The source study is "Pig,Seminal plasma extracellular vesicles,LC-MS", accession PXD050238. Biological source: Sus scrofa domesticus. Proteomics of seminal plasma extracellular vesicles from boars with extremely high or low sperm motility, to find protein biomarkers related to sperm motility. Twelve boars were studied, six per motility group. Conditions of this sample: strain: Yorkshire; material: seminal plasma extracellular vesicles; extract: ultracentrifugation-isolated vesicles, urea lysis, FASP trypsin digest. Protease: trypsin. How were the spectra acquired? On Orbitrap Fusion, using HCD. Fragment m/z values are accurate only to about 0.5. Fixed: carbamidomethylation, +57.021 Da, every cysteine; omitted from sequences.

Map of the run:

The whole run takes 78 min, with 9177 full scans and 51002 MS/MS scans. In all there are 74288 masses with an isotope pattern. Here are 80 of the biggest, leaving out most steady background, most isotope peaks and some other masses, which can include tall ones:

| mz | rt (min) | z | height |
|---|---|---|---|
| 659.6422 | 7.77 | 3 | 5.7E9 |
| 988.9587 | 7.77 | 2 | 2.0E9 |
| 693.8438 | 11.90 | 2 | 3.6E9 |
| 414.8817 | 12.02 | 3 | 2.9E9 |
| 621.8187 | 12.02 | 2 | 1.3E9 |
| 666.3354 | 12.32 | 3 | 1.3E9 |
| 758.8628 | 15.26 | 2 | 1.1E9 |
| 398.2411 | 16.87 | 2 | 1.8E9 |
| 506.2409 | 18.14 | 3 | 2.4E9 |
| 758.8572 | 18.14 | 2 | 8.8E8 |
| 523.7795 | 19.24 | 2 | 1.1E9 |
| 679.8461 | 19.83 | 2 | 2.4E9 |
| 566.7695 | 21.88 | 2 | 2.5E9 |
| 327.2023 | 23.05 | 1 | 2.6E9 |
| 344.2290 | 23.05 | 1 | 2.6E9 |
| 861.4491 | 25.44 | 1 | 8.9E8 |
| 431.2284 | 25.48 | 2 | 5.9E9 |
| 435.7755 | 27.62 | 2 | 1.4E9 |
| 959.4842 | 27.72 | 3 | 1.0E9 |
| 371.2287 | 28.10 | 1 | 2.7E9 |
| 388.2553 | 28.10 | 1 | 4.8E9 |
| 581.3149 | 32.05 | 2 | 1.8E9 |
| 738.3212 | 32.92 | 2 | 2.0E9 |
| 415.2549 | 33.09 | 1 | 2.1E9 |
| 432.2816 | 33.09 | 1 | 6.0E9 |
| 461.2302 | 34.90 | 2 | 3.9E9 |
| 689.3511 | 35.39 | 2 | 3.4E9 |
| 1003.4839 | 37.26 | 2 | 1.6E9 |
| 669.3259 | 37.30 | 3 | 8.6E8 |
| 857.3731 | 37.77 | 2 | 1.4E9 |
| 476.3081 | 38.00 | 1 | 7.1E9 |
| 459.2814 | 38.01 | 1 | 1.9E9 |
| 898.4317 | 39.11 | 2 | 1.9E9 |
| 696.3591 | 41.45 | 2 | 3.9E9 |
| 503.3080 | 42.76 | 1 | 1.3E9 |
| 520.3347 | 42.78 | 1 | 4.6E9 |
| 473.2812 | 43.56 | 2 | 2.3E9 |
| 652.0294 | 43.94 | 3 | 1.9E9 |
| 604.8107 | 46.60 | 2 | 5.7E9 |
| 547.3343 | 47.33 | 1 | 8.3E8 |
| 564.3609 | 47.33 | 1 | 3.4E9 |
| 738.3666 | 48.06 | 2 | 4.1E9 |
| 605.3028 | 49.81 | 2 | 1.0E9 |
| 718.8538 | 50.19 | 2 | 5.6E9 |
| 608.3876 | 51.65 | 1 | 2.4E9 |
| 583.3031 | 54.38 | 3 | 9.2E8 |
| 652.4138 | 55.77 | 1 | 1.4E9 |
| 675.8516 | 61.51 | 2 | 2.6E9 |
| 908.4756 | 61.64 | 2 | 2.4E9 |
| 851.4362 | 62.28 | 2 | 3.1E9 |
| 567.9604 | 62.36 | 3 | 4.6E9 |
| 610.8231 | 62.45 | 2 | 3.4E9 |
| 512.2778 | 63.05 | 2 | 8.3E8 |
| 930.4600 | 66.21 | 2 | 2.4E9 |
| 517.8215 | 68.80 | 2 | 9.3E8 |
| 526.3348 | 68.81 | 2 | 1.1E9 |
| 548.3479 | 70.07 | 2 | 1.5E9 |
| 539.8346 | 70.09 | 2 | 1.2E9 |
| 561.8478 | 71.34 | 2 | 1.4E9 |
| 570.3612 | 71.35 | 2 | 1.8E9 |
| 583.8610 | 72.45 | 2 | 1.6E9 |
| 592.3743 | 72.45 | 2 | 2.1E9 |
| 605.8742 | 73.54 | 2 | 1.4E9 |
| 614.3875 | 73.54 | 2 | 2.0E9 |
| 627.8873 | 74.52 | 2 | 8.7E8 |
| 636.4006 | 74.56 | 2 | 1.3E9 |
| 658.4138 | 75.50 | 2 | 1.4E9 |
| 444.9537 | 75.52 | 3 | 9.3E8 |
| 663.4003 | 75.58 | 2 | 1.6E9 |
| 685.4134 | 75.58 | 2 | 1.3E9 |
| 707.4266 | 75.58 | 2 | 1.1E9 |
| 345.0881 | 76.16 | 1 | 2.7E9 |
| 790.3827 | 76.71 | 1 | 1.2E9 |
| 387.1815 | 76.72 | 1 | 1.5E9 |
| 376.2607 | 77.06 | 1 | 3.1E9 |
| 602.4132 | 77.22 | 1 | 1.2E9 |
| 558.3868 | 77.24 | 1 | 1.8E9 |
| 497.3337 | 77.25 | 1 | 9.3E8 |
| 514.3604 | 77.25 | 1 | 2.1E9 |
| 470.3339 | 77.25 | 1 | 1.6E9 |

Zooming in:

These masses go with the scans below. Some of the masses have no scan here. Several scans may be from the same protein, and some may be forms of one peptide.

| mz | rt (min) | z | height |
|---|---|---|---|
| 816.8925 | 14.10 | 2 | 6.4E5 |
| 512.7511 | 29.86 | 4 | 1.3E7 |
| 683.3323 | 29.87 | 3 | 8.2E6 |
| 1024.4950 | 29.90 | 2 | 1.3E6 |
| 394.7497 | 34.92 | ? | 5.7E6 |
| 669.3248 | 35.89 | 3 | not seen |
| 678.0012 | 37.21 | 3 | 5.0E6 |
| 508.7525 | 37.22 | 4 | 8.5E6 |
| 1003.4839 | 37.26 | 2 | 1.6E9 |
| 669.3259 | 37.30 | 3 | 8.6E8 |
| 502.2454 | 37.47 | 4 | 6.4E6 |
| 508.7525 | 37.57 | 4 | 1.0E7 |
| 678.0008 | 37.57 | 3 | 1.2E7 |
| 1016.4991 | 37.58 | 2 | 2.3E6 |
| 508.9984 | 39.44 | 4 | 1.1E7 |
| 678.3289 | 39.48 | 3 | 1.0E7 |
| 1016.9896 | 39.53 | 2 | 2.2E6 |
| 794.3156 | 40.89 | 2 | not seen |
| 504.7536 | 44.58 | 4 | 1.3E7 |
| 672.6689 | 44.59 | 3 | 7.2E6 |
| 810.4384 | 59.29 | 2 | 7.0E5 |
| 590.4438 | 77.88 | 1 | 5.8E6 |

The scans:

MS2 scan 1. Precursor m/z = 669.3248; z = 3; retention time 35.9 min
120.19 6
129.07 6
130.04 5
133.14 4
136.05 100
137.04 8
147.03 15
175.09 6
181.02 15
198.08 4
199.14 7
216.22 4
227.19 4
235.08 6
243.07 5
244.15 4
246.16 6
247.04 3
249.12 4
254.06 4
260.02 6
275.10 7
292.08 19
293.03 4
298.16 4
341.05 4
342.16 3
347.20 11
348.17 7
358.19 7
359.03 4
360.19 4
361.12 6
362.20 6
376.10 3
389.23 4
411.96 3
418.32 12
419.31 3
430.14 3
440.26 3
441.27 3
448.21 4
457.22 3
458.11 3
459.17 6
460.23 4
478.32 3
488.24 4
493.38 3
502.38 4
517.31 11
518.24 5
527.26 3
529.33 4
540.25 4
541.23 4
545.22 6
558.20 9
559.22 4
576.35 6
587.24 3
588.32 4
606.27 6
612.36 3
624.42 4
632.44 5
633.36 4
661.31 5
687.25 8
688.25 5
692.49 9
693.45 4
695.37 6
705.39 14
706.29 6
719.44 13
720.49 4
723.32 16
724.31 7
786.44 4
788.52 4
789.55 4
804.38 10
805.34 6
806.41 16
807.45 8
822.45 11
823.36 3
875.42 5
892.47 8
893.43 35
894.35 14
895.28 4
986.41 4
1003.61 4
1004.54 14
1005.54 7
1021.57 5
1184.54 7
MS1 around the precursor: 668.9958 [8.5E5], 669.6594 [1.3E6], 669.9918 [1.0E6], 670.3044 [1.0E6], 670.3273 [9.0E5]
Assigned peaks: y1 147.03, y2 246.16, y3 347.20, y4 418.32, y5 517.31, y7 719.44, y8 806.41, y9 893.43, y10 1021.57, y11 1184.54, b2 260.02, b7 723.32, b8 822.45, y1-H2O 129.07, y10-NH3 1004.54, b6-H2O 558.20, b7-H2O 705.39, b8-H2O 804.38, imm Y 136.05, y4+i 419.31, y5+i 518.24, b7-H2O+i 706.29, y7+i 720.49, b7+i 724.31, b8-H2O+i 805.34, y8+i 807.45, b8+i 823.36, y9+i 894.35, y10-NH3+i 1005.54
What it could be:
* VCGGTTFVYQSSSN[Deamidated]VATVK (strong)
From: a variant or close relative of Carbohydrate-binding protein AQN-3 (P24020)

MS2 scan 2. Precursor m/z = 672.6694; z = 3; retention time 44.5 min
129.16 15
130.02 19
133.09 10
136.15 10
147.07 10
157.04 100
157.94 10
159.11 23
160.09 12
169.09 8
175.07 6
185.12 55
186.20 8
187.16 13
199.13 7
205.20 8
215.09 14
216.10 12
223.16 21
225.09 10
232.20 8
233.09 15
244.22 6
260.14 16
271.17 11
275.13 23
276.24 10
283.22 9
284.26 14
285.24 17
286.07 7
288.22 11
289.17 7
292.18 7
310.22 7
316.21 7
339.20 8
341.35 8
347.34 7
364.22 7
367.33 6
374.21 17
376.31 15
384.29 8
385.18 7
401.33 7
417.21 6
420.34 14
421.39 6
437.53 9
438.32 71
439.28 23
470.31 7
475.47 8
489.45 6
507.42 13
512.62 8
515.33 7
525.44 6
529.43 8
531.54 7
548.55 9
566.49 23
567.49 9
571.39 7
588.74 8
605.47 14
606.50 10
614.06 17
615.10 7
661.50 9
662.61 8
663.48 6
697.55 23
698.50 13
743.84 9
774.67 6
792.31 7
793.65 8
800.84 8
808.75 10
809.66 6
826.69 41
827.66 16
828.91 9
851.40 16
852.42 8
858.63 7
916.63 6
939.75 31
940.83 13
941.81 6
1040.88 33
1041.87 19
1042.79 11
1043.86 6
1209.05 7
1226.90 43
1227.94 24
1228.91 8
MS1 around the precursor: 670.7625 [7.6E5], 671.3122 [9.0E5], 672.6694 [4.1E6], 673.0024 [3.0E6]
Assigned peaks: y2 284.26, y3 341.35, y4 438.32, y5 566.49, y6 697.55, y7 826.69, y8 939.75, y9 1040.88, y10 1226.90, y10²⁺ 614.06, y12²⁺ 743.84, y13²⁺ 800.84, y14²⁺ 851.40, y15²⁺ 916.63, b2 185.12, b3 316.21, b4 417.21, b5 531.54, y4-H2O 420.34, y5-H2O 548.55, a2 157.04, y4+i 439.28, y5+i 567.49, y6+i 698.50, y7+i 827.66, y8+i 940.83, y9+i 1041.87, y10+i 1227.94
What it could be:
* ALMTNCVWTIEMKPGHK (very strong)
From: a variant or close relative of Carbohydrate-binding protein AQN-3 (P24020)

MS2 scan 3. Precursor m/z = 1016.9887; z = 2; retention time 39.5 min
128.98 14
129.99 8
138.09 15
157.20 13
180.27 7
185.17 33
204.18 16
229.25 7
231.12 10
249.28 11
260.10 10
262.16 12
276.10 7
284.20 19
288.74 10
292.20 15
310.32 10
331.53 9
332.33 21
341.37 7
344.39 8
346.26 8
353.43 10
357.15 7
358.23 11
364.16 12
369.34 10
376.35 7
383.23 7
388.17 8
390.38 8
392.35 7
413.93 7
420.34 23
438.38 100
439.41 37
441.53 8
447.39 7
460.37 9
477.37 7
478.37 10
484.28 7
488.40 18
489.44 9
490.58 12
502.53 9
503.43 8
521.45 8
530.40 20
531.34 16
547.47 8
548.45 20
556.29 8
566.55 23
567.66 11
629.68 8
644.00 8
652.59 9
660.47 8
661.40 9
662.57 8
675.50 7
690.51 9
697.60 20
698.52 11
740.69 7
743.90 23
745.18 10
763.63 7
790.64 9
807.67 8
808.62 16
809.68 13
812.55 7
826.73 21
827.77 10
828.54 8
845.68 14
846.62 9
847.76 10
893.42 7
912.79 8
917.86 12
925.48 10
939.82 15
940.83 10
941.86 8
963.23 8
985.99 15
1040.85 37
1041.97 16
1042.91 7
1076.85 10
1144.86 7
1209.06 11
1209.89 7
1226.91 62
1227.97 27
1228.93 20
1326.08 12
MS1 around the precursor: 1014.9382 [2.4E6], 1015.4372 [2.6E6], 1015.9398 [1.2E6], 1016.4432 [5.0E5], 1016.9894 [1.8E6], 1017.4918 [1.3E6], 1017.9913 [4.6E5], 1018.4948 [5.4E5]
Against scan 2, the neutral mass is about 16.98 Da heavier. Recurring here: scan 2's y3, y4, y5, y6, y7, y8, y9 and y10. Shifted by that mass: that scan's b5 to 548.45.
Assigned peaks: y2 284.20, y3 341.37, y4 438.38, y5 566.55, y6 697.60, y7 826.73, y8 939.82, y9 1040.85, y10 1226.91, y11 1326.08, b2 185.17, b3 332.33, b5 548.45, b7 807.67, y4-H2O 420.34, y7-H2O 808.62, b5-H2O 530.40, b6-H2O 690.51, b7-NH3 790.64, a2 157.20, y4+i 439.41, y5+i 567.66, y6+i 698.52, y7+i 827.77, y8+i 940.83, y9+i 1041.97, y10+i 1227.97
What it could be:
* ALM[Oxidation]TN[Deamidated]CVWTIEMKPGHK (strong)
From: a variant or close relative of Carbohydrate-binding protein AQN-3 (P24020)

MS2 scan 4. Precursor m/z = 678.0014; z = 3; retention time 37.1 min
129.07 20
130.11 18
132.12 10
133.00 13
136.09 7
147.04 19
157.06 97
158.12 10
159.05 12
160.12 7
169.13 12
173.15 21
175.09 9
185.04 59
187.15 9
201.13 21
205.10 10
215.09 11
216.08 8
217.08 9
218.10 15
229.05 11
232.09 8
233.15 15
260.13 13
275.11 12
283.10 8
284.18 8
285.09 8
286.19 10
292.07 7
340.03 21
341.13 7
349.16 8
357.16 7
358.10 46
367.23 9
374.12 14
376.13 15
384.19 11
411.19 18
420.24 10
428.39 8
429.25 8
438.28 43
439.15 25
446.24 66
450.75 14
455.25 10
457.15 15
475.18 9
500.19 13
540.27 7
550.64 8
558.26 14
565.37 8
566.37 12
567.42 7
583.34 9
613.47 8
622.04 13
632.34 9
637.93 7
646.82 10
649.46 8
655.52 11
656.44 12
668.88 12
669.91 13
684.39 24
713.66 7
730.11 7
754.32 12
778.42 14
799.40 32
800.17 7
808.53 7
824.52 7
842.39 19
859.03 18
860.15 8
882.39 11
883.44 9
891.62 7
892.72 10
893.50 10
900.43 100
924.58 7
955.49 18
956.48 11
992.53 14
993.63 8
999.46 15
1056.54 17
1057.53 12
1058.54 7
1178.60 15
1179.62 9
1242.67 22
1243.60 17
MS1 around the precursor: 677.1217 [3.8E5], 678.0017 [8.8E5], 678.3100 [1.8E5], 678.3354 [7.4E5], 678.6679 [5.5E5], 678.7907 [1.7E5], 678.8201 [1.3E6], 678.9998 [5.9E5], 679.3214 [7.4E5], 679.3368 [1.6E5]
Relative to scan 3, this peptide measures about 0.98 Da lighter. Recurring here: scan 3's b2, y4 and y5.
Assigned peaks: y1 147.04, y4 438.28, y5 566.37, y6²⁺ 357.16, y7 842.39, y8 955.49, y9 1056.54, y10 1242.67, y10²⁺ 622.04, y13²⁺ 808.53, y14²⁺ 859.03, y15²⁺ 924.58, b2 185.04, y1-H2O 129.07, y4-H2O 420.24, y7-H2O 824.52, y13-H2O²⁺ 799.40, a2 157.06, imm W 159.05, y8+i 956.48, y9+i 1057.53, y10+i 1243.60
What it could be:
* ALMTNCVWTIEM[Oxidation]KPGHK (very strong)
From: a variant or close relative of Carbohydrate-binding protein AQN-3 (P24020)

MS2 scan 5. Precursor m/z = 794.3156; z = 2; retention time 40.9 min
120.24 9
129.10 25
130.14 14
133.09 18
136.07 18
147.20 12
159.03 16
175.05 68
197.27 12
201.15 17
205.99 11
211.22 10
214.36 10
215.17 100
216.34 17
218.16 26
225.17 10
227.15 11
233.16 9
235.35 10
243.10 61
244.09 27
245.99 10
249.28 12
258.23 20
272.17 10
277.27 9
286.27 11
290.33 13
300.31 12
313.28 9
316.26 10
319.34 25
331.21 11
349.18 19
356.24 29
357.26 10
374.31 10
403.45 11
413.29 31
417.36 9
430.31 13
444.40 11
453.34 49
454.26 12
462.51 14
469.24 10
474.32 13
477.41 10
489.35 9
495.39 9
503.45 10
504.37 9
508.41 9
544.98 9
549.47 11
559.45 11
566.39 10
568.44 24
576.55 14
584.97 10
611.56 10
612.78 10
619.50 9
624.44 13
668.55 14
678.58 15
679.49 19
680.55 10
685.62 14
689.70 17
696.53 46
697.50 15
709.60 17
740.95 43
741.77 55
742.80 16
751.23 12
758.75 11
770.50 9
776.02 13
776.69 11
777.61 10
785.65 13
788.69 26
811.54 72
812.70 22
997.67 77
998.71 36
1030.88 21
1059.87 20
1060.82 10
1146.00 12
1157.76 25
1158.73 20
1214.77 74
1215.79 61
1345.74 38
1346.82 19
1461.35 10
Assigned peaks: y1 175.05, y2 290.33, y3 453.34, y4 568.44, y5 696.53, y6 811.54, y7 997.67, y8 1157.76, y9 1214.77, y10 1345.74, b2 243.10, b3 374.31, y5-NH3 679.49, b3-H2O 356.24, b4-H2O 413.29, a2 215.17, a4 403.45, prec-H2O²⁺ 785.65, b3-H2O+i 357.26, y3+i 454.26, y5-NH3+i 680.55, y5+i 697.50, y6+i 812.70, y7+i 998.71, y8+i 1158.73, y9+i 1215.79, y10+i 1346.82
What it could be:
* ELMGCWDQDYDR (very strong)
From: Twinfilin actin binding protein 2 (TWF2, A0A5G2Q7I8)

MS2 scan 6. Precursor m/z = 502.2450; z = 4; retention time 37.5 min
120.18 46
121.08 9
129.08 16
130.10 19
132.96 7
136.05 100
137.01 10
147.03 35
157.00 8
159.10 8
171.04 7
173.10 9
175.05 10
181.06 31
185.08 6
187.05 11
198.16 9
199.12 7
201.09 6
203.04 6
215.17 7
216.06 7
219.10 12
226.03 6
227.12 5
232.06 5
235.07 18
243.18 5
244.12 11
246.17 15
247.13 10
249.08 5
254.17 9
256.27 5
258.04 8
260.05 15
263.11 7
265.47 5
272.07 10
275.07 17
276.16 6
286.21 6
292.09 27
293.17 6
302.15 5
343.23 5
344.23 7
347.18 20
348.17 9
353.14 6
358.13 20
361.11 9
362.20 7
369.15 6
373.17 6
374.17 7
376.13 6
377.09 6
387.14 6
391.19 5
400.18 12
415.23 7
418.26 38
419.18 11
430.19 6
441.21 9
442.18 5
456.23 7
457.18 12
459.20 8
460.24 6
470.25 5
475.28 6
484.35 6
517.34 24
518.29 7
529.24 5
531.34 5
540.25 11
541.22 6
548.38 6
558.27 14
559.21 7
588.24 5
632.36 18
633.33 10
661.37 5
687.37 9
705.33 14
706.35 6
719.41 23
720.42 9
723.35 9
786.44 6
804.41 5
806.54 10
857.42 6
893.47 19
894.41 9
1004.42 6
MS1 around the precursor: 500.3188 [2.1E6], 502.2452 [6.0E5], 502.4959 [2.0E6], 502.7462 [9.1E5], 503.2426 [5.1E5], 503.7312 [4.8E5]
Same neutral mass as scan 1, at another charge, but 2 min later. Shared peaks include that scan's y1, y2, y3, y4, y5, y7, y8 and y9.
Assigned peaks: y1 147.03, y2 246.17, y3 347.18, y4 418.26, y5 517.34, y6 632.36, y7 719.41, y8 806.54, y9 893.47, b2 260.05, b4 374.17, b5 475.28, b7 723.35, y1-H2O 129.08, y1-NH3 130.10, b5-H2O 457.18, b6-H2O 558.27, b7-H2O 705.33, a2 232.06, imm F 120.18, imm Y 136.05, y4+i 419.18, y5+i 518.29, b7-H2O+i 706.35, y7+i 720.42, y9+i 894.41
What it could be:
* VCGGTTFVYQSSSN[Deamidated]VATVK (very strong)
From: a variant or close relative of Carbohydrate-binding protein AQN-3 (P24020)

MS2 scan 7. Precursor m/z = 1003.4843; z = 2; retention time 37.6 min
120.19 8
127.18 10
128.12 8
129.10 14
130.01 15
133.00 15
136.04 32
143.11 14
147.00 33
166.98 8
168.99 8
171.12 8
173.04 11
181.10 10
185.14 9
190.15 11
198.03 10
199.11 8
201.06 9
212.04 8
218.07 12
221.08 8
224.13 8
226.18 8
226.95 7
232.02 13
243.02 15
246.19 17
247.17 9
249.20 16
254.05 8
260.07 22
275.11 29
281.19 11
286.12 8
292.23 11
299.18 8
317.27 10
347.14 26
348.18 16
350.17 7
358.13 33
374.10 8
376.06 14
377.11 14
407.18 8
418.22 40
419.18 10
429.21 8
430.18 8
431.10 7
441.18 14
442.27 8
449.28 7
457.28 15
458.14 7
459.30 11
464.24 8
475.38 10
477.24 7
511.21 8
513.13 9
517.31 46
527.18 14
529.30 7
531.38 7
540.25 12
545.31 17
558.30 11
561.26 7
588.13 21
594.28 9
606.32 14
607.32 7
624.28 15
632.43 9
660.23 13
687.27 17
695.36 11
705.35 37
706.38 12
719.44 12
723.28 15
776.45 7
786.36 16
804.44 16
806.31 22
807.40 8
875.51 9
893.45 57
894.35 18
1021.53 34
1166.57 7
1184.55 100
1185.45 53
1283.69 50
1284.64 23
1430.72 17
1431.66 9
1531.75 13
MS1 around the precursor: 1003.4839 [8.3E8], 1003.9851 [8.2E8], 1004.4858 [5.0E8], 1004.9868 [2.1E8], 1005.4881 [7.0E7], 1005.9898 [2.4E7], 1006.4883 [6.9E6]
The same neutral mass as scan 1, in a different charge state, but 2 min later. The peaks in common include scan 1's y3, y4, y5, y7, y8, y9, y10 and y11.
Assigned peaks: y1 147.00, y2 246.19, y3 347.14, y4 418.22, y5 517.31, y6 632.43, y7 719.44, y8 806.31, y9 893.45, y10 1021.53, y10²⁺ 511.21, y11 1184.55, y12 1283.69, y13 1430.72, y14 1531.75, b2 260.07, b4 374.10, b7 723.28, y1-H2O 129.10, y1-NH3 130.01, y11-H2O 1166.57, b3-H2O 299.18, b6-H2O 558.30, b7-H2O 705.35, b8-H2O 804.44, a2 232.02, a7 695.36, imm F 120.19, imm Y 136.04, y4+i 419.18, b7-H2O+i 706.38, y8+i 807.40, y9+i 894.35, y11+i 1185.45, y12+i 1284.64, y13+i 1431.66
What it could be:
* VCGGTTFVYQSSSN[Deamidated]VATVK (very strong)
From: a variant or close relative of Carbohydrate-binding protein AQN-3 (P24020)

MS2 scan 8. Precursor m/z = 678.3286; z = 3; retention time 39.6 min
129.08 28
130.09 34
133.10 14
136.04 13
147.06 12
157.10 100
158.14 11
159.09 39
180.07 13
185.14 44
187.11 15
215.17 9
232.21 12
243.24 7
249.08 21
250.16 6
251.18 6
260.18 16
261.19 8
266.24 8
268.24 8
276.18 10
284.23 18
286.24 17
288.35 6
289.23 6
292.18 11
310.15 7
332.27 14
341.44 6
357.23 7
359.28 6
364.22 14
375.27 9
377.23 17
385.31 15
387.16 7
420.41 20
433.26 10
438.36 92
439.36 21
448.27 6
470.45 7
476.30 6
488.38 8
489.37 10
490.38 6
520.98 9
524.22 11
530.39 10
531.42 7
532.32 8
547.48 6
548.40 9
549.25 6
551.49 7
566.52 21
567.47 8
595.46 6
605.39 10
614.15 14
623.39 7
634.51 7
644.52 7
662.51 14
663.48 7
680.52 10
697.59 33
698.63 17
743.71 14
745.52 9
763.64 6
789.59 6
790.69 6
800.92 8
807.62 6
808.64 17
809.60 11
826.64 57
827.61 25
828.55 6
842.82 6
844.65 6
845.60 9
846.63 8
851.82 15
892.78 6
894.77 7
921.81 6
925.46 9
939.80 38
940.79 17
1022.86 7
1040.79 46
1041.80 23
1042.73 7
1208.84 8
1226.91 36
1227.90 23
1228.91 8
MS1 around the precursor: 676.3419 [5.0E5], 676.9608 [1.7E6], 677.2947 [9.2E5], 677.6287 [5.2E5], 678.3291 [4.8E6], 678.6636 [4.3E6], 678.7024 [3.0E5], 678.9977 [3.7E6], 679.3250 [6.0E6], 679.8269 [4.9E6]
The same neutral mass as scan 3, at another charge and at about the same time. The peaks in common include scan 3's y3, y4, y5, y6, y7, y8, y9 and y10.
Assigned peaks: y2 284.23, y3 341.44, y4 438.36, y5 566.52, y6 697.59, y7 826.64, y8 939.80, y8²⁺ 470.45, y9 1040.79, y9²⁺ 520.98, y10 1226.91, y10²⁺ 614.15, y12²⁺ 743.71, y14²⁺ 851.82, b2 185.14, b3 332.27, b4 433.26, b5 548.40, b7 807.62, y4-H2O 420.41, y7-H2O 808.64, y10-H2O 1208.84, b5-H2O 530.39, a2 157.10, y6-NH3 or a6 680.52, imm W 159.09, y4+i 439.36, y5+i 567.47, y6+i 698.63, y7-H2O+i 809.60, y7+i 827.61, y8+i 940.79, y9+i 1041.80, y10+i 1227.90
What it could be:
* ALM[Oxidation]TN[Deamidated]CVWTIEMKPGHK (very strong)
From: a variant or close relative of Carbohydrate-binding protein AQN-3 (P24020)

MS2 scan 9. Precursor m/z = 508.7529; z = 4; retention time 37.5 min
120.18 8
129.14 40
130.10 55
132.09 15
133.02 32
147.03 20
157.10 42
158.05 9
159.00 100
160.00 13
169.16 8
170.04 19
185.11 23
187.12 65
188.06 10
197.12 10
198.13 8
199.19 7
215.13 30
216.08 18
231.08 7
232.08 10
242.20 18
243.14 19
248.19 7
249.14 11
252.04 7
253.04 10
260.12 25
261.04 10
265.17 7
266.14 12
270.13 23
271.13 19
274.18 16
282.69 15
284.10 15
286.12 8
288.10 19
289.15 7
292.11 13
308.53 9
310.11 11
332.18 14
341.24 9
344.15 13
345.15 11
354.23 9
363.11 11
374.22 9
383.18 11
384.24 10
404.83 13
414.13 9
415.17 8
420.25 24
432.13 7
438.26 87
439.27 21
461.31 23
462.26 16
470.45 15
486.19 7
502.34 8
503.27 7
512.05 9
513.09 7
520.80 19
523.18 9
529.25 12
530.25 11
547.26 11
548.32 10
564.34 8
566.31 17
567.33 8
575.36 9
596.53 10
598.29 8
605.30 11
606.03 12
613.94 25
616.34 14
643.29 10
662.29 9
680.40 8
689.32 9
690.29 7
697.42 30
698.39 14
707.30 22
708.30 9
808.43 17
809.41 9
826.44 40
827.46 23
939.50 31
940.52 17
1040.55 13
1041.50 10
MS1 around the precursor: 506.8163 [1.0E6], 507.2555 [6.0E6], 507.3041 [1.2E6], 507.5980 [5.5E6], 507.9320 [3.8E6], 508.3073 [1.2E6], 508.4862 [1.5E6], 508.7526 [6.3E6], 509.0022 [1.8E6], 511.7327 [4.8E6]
The same neutral mass as scan 4, in a different charge state and at about the same time. A modification may sit on another residue here, which would move the fragments between the two sites. Shared peaks include that scan's b2, y1, y4 and y5.
Assigned peaks: y1 147.03, y2 284.10, y3 341.24, y4 438.26, y5 566.31, y6 697.42, y7 826.44, y8 939.50, y8²⁺ 470.45, y9 1040.55, y9²⁺ 520.80, y10²⁺ 613.94, b2 185.11, b3 332.18, b6 707.30, y1-H2O 129.14, y1-NH3 130.10, y2-H2O 266.14, y4-H2O 420.25, y6-NH3 680.40, y7-H2O 808.43, b5-H2O 529.25, b6-H2O 689.32, a2 157.10, b5 or b9²⁺ 547.26, imm W 159.00, y4+i 439.27, y5+i 567.33, y6+i 698.39, b6+i 708.30, y7+i 827.46, y8+i 940.52, y9+i 1041.50
What it could be:
* ALM[Oxidation]TNCVWTIEMKPGHK (very strong)
From: a variant or close relative of Carbohydrate-binding protein AQN-3 (P24020)

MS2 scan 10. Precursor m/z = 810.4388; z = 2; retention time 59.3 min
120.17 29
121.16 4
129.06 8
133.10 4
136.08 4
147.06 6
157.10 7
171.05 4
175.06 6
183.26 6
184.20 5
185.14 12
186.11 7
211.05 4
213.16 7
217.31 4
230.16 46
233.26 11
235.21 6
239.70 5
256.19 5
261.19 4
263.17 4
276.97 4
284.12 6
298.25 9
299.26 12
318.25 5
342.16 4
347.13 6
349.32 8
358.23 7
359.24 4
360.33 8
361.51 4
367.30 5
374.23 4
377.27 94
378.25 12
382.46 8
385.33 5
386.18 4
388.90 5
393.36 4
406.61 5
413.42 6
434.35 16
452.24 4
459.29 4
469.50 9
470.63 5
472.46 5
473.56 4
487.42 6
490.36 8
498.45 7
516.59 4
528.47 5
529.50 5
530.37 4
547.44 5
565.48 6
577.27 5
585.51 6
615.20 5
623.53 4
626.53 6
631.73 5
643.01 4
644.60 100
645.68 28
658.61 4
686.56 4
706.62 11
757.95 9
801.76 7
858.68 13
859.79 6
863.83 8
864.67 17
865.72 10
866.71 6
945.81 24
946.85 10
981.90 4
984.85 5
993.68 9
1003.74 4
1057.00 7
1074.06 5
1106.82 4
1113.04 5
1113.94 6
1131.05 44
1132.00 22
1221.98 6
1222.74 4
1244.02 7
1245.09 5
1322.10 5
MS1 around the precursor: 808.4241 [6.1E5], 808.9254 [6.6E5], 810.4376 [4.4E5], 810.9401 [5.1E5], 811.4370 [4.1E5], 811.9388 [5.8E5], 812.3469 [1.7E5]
Assigned peaks: y4 434.35, y6 644.60, y8 858.68, y9 945.81, y11 1131.05, b2 230.16, b3 377.27, b4 490.36, y6-H2O 626.53, b2-NH3 213.16, b3-NH3 360.33, b4-H2O 472.46, a3 349.32, imm F 120.17, b3+i 378.25, y6+i 645.68, y8+i 859.79, y9+i 946.85, y11+i 1132.00
What it could be:
* NDFIGQSTIPLSSLK (very strong)
From: Phosphoinositide phospholipase C (PLCD1, A0A8D0VYB7)

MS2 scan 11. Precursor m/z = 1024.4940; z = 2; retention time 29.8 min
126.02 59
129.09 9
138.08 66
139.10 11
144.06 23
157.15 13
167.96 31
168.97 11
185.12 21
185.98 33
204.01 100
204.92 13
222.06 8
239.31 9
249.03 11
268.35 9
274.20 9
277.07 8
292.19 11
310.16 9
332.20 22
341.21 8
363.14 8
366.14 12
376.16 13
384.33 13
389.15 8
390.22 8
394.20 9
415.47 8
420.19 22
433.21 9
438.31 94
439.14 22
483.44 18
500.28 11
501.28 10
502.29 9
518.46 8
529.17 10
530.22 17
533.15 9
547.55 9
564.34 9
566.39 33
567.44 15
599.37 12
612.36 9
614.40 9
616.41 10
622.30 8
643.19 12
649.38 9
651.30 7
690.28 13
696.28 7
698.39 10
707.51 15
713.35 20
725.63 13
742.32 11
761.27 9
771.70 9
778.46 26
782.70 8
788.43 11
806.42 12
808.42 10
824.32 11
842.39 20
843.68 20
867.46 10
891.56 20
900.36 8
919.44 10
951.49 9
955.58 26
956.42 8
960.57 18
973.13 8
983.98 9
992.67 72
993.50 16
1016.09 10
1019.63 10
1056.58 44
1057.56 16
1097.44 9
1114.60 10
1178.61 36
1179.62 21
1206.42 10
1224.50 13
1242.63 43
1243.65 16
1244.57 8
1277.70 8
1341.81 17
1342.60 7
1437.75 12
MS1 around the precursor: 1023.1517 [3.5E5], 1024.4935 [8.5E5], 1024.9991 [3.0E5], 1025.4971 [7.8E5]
Compared with scan 9, this peptide measures about 15.99 Da heavier. The peaks in common include scan 9's b2, b3, y3, y4 and y5. Moved by the same mass: scan 9's y6 to 713.35, y7 to 842.39, y8 to 955.58, y9 to 1056.58.
Assigned peaks: y3 341.21, y4 438.31, y5 566.39, y6 713.35, y7 842.39, y8 955.58, y9 1056.58, y10 1242.63, y11 1341.81, y13²⁺ 808.42, b2 185.12, b3 332.20, b4 433.21, b7 806.42, y1-H2O 129.09, y6-NH3 696.28, b5-NH3 530.22, b6-NH3 690.28, b7-H2O 788.43, a2 157.15, a7 778.46, a10 1178.61, y4+i 439.14, y5+i 567.44, y8+i 956.42, y9+i 1057.56, y10+i 1243.65
What it could be:
* ALM[Oxidation]TNCVWTIEM[Oxidation]KPGHK (very strong)
From: a variant or close relative of Carbohydrate-binding protein AQN-3 (P24020)

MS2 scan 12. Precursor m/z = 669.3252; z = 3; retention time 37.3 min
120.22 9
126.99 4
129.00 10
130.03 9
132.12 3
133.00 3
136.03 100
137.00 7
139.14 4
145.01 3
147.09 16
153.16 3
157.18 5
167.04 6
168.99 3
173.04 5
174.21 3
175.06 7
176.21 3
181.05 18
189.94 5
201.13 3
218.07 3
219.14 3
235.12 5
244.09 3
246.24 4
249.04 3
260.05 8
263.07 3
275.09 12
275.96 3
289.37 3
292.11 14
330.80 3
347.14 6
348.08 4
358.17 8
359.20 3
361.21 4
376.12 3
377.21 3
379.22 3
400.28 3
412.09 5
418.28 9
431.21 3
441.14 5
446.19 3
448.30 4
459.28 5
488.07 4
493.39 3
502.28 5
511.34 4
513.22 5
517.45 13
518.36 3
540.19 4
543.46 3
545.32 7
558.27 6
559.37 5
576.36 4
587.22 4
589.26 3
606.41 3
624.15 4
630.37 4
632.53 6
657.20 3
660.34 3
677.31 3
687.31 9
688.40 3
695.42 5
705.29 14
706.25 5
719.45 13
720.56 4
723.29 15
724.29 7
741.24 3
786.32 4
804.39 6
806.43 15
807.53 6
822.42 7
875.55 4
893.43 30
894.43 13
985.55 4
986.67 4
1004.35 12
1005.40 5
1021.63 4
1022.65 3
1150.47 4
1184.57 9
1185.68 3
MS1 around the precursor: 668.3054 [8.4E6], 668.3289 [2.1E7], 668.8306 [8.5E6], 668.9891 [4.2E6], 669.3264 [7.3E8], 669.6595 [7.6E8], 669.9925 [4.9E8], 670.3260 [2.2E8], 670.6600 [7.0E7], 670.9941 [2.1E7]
Same neutral mass as scan 7, at another charge and at about the same time. The peaks in common include that scan's y3, y4, y5, y7, y8, y9, y10²⁺ and y11.
Assigned peaks: y1 147.09, y2 246.24, y3 347.14, y4 418.28, y5 517.45, y7 719.45, y8 806.43, y9 893.43, y10²⁺ 511.34, y11 1184.57, b2 260.05, b7 723.29, b8 822.42, y4-H2O 400.28, b6-H2O 558.27, b7-H2O 705.29, b8-H2O 804.39, imm F 120.22, imm Y 136.03, y5+i 518.36, b7-H2O+i 706.25, y7+i 720.56, b7+i 724.29, y8+i 807.53, y9+i 894.43, y11+i 1185.68
What it could be:
* VCGGTTFVYQSSSN[Deamidated]VATVK (very strong)
From: a variant or close relative of Carbohydrate-binding protein AQN-3 (P24020)

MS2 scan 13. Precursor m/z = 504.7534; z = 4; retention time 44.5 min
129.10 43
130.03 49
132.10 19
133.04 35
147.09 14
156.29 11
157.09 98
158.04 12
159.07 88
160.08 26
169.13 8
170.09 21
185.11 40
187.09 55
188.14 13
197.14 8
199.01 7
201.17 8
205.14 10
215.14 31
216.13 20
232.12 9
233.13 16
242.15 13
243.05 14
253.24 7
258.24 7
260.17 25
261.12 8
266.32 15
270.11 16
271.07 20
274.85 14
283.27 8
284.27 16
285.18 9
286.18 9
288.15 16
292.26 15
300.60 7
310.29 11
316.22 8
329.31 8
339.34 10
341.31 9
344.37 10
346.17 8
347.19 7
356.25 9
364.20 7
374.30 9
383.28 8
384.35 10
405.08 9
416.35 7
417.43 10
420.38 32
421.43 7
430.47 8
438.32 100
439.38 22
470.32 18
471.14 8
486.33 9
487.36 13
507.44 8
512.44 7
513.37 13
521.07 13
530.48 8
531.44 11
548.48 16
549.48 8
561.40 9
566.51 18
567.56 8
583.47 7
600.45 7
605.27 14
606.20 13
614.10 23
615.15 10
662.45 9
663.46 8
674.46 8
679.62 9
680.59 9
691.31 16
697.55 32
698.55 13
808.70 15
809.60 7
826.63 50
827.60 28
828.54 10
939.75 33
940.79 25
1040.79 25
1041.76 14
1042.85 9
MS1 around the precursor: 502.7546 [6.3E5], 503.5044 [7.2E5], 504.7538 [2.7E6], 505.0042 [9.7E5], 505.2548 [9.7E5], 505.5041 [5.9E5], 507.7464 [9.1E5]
Same neutral mass as scan 2, at another charge and at about the same time. The peaks in common include scan 2's y3, y4, y5, y6, y7, y8, y9 and y10²⁺.
Assigned peaks: y1 147.09, y2 284.27, y3 341.31, y4 438.32, y5 566.51, y6 697.55, y7 826.63, y8 939.75, y8²⁺ 470.32, y9 1040.79, y9²⁺ 521.07, y10²⁺ 614.10, b2 185.11, b3 316.22, b4 417.43, b5 531.44, b6 691.31, y4-H2O 420.38, y5-H2O 548.48, b5-H2O 513.37, b6-NH3 674.46, b9-H2O²⁺ 530.48, a2 157.09, y2-H2O or b5²⁺ 266.32, imm W 159.07, y4+i 439.38, y5+i 567.56, y6+i 698.55, y7+i 827.60, y8+i 940.79, y9+i 1041.76
What it could be:
* ALMTNCVWTIEMKPGHK (very strong)
From: a variant or close relative of Carbohydrate-binding protein AQN-3 (P24020)

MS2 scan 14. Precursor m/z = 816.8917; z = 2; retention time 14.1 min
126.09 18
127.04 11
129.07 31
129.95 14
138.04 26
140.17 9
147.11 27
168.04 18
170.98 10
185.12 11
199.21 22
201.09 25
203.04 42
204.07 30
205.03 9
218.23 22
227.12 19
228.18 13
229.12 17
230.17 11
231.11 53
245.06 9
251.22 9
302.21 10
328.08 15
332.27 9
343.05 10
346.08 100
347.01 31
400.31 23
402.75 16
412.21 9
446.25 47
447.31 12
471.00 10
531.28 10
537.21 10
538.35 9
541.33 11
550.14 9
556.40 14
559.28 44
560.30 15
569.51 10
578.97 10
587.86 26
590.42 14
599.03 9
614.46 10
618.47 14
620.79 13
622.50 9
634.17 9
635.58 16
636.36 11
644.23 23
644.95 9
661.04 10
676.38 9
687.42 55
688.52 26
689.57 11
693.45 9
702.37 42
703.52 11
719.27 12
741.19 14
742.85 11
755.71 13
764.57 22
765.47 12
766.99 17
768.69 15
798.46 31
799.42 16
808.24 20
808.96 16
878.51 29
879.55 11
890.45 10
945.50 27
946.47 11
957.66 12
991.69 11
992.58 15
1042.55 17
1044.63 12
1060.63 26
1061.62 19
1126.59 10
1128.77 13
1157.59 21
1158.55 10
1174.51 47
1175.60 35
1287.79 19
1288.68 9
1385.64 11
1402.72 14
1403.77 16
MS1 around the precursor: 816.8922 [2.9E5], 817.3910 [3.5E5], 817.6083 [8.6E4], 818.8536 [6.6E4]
Assigned peaks: nothing assigned
What it could be: none found

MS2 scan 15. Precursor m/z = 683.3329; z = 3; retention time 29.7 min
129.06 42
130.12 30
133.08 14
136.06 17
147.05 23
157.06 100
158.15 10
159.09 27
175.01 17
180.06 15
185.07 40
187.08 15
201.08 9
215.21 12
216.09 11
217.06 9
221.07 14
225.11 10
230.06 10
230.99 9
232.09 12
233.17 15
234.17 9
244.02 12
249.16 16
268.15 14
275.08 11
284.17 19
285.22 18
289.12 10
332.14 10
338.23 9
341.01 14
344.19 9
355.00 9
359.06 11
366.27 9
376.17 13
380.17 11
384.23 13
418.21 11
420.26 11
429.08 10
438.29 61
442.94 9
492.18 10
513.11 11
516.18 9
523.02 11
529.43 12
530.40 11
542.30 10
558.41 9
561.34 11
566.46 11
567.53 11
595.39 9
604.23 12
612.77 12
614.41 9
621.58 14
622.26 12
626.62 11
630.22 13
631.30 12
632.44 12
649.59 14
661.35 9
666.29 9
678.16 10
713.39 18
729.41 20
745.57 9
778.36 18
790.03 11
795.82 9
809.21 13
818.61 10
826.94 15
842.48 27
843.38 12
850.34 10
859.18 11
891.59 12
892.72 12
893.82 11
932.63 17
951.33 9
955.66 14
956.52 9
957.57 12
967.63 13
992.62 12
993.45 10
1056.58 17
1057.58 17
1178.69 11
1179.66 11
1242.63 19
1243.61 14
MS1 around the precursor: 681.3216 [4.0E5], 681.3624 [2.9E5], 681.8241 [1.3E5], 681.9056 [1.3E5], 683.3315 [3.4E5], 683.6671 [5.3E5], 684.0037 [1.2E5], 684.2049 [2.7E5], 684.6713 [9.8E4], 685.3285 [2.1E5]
The same neutral mass as scan 11, at another charge and at about the same time. Recurring here: that scan's b2, b3, y4, y5, y6, y7, y9 and y10.
Assigned peaks: y1 147.05, y2 284.17, y4 438.29, y5 566.46, y6 713.39, y7 842.48, y9 1056.58, y10 1242.63, y14²⁺ 859.18, y15²⁺ 932.63, b2 185.07, b3 332.14, y1-H2O 129.06, y4-H2O 420.26, a2 157.06, imm W 159.09, y7+i 843.38, y10+i 1243.61
What it could be:
* ALM[Oxidation]TNCVWTIEM[Oxidation]KPGHK (very strong)
From: a variant or close relative of Carbohydrate-binding protein AQN-3 (P24020)

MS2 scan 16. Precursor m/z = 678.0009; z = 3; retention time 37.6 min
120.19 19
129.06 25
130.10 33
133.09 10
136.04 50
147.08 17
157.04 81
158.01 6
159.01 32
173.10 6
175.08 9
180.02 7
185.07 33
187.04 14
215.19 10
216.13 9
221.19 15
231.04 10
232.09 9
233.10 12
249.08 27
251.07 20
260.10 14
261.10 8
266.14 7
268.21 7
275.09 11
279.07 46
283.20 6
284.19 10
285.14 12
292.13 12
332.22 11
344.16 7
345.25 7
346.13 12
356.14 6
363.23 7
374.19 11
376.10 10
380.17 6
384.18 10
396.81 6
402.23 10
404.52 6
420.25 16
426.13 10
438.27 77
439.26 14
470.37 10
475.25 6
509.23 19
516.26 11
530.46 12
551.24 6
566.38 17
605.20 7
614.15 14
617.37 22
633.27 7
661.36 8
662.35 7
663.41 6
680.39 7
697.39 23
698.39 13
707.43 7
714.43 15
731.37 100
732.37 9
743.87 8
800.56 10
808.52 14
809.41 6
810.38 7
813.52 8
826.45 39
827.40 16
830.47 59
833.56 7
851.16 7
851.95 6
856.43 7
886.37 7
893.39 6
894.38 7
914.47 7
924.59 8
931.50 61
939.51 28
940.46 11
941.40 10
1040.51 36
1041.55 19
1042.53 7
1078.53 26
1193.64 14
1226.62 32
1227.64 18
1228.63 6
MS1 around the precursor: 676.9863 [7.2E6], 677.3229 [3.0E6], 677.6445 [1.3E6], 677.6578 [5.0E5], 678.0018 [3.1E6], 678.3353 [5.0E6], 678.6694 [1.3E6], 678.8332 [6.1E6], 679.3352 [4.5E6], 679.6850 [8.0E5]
The same precursor as scan 4. A modification may sit on another residue here, which would move the fragments between the two sites. The peaks in common include that scan's b2, y1, y4, y5 and y15²⁺.
Assigned peaks: y1 147.08, y2 284.19, y4 438.27, y5 566.38, y6 697.39, y7 826.45, y8 939.51, y8²⁺ 470.37, y9 1040.51, y10 1226.62, y10²⁺ 614.15, y12²⁺ 743.87, y13²⁺ 800.56, y14²⁺ 851.16, y15²⁺ 924.59, b2 185.07, b3 332.22, y1-H2O 129.06, y1-NH3 130.10, y2-H2O 266.14, y4-H2O 420.25, y6-NH3 680.39, a2 157.04, imm W 159.01, y4+i 439.26, y6+i 698.39, y7+i 827.40, y8+i 940.46, y9+i 1041.55, y10+i 1227.64
What it could be:
* ALM[Oxidation]TNCVWTIEMKPGHK (very strong)
From: a variant or close relative of Carbohydrate-binding protein AQN-3 (P24020)

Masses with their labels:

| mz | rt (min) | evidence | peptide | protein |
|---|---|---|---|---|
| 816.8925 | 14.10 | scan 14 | not assigned | - |
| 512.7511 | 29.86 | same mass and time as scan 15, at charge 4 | ALM[Oxidation]TNCVWTIEM[Oxidation]KPGHK | a variant or close relative of Carbohydrate-binding protein AQN-3 (P24020) |
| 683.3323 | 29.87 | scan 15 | ALM[Oxidation]TNCVWTIEM[Oxidation]KPGHK | a variant or close relative of Carbohydrate-binding protein AQN-3 (P24020) |
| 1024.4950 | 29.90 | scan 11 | ALM[Oxidation]TNCVWTIEM[Oxidation]KPGHK | a variant or close relative of Carbohydrate-binding protein AQN-3 (P24020) |
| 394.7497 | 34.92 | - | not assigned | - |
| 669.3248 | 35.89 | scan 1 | VCGGTTFVYQSSSN[Deamidated]VATVK | a variant or close relative of Carbohydrate-binding protein AQN-3 (P24020) |
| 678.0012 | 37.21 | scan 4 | ALMTNCVWTIEM[Oxidation]KPGHK | a variant or close relative of Carbohydrate-binding protein AQN-3 (P24020) |
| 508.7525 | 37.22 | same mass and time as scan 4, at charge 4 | ALMTNCVWTIEM[Oxidation]KPGHK | a variant or close relative of Carbohydrate-binding protein AQN-3 (P24020) |
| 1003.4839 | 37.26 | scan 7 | VCGGTTFVYQSSSN[Deamidated]VATVK | a variant or close relative of Carbohydrate-binding protein AQN-3 (P24020) |
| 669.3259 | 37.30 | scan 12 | VCGGTTFVYQSSSN[Deamidated]VATVK | a variant or close relative of Carbohydrate-binding protein AQN-3 (P24020) |
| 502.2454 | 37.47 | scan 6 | VCGGTTFVYQSSSN[Deamidated]VATVK | a variant or close relative of Carbohydrate-binding protein AQN-3 (P24020) |
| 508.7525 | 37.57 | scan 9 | ALM[Oxidation]TNCVWTIEMKPGHK | a variant or close relative of Carbohydrate-binding protein AQN-3 (P24020) |
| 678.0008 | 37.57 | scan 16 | ALM[Oxidation]TNCVWTIEMKPGHK | a variant or close relative of Carbohydrate-binding protein AQN-3 (P24020) |
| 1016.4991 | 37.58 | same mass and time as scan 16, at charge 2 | ALM[Oxidation]TNCVWTIEMKPGHK | a variant or close relative of Carbohydrate-binding protein AQN-3 (P24020) |
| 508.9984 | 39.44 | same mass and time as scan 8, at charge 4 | ALM[Oxidation]TN[Deamidated]CVWTIEMKPGHK | a variant or close relative of Carbohydrate-binding protein AQN-3 (P24020) |
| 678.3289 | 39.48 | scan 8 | ALM[Oxidation]TN[Deamidated]CVWTIEMKPGHK | a variant or close relative of Carbohydrate-binding protein AQN-3 (P24020) |
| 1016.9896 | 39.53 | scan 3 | ALM[Oxidation]TN[Deamidated]CVWTIEMKPGHK | a variant or close relative of Carbohydrate-binding protein AQN-3 (P24020) |
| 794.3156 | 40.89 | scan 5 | ELMGCWDQDYDR | TWF2 |
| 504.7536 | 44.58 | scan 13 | ALMTNCVWTIEMKPGHK | a variant or close relative of Carbohydrate-binding protein AQN-3 (P24020) |
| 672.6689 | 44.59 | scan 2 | ALMTNCVWTIEMKPGHK | a variant or close relative of Carbohydrate-binding protein AQN-3 (P24020) |
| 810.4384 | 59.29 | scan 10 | NDFIGQSTIPLSSLK | PLCD1 |
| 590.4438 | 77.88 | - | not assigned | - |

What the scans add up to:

- Scans 1, 2, 3, 4, 6, 7, 8, 9, 11, 12, 13, 15 and 16: 2 peptides of Carbohydrate-binding protein AQN-3 (P24020) or of its close relatives.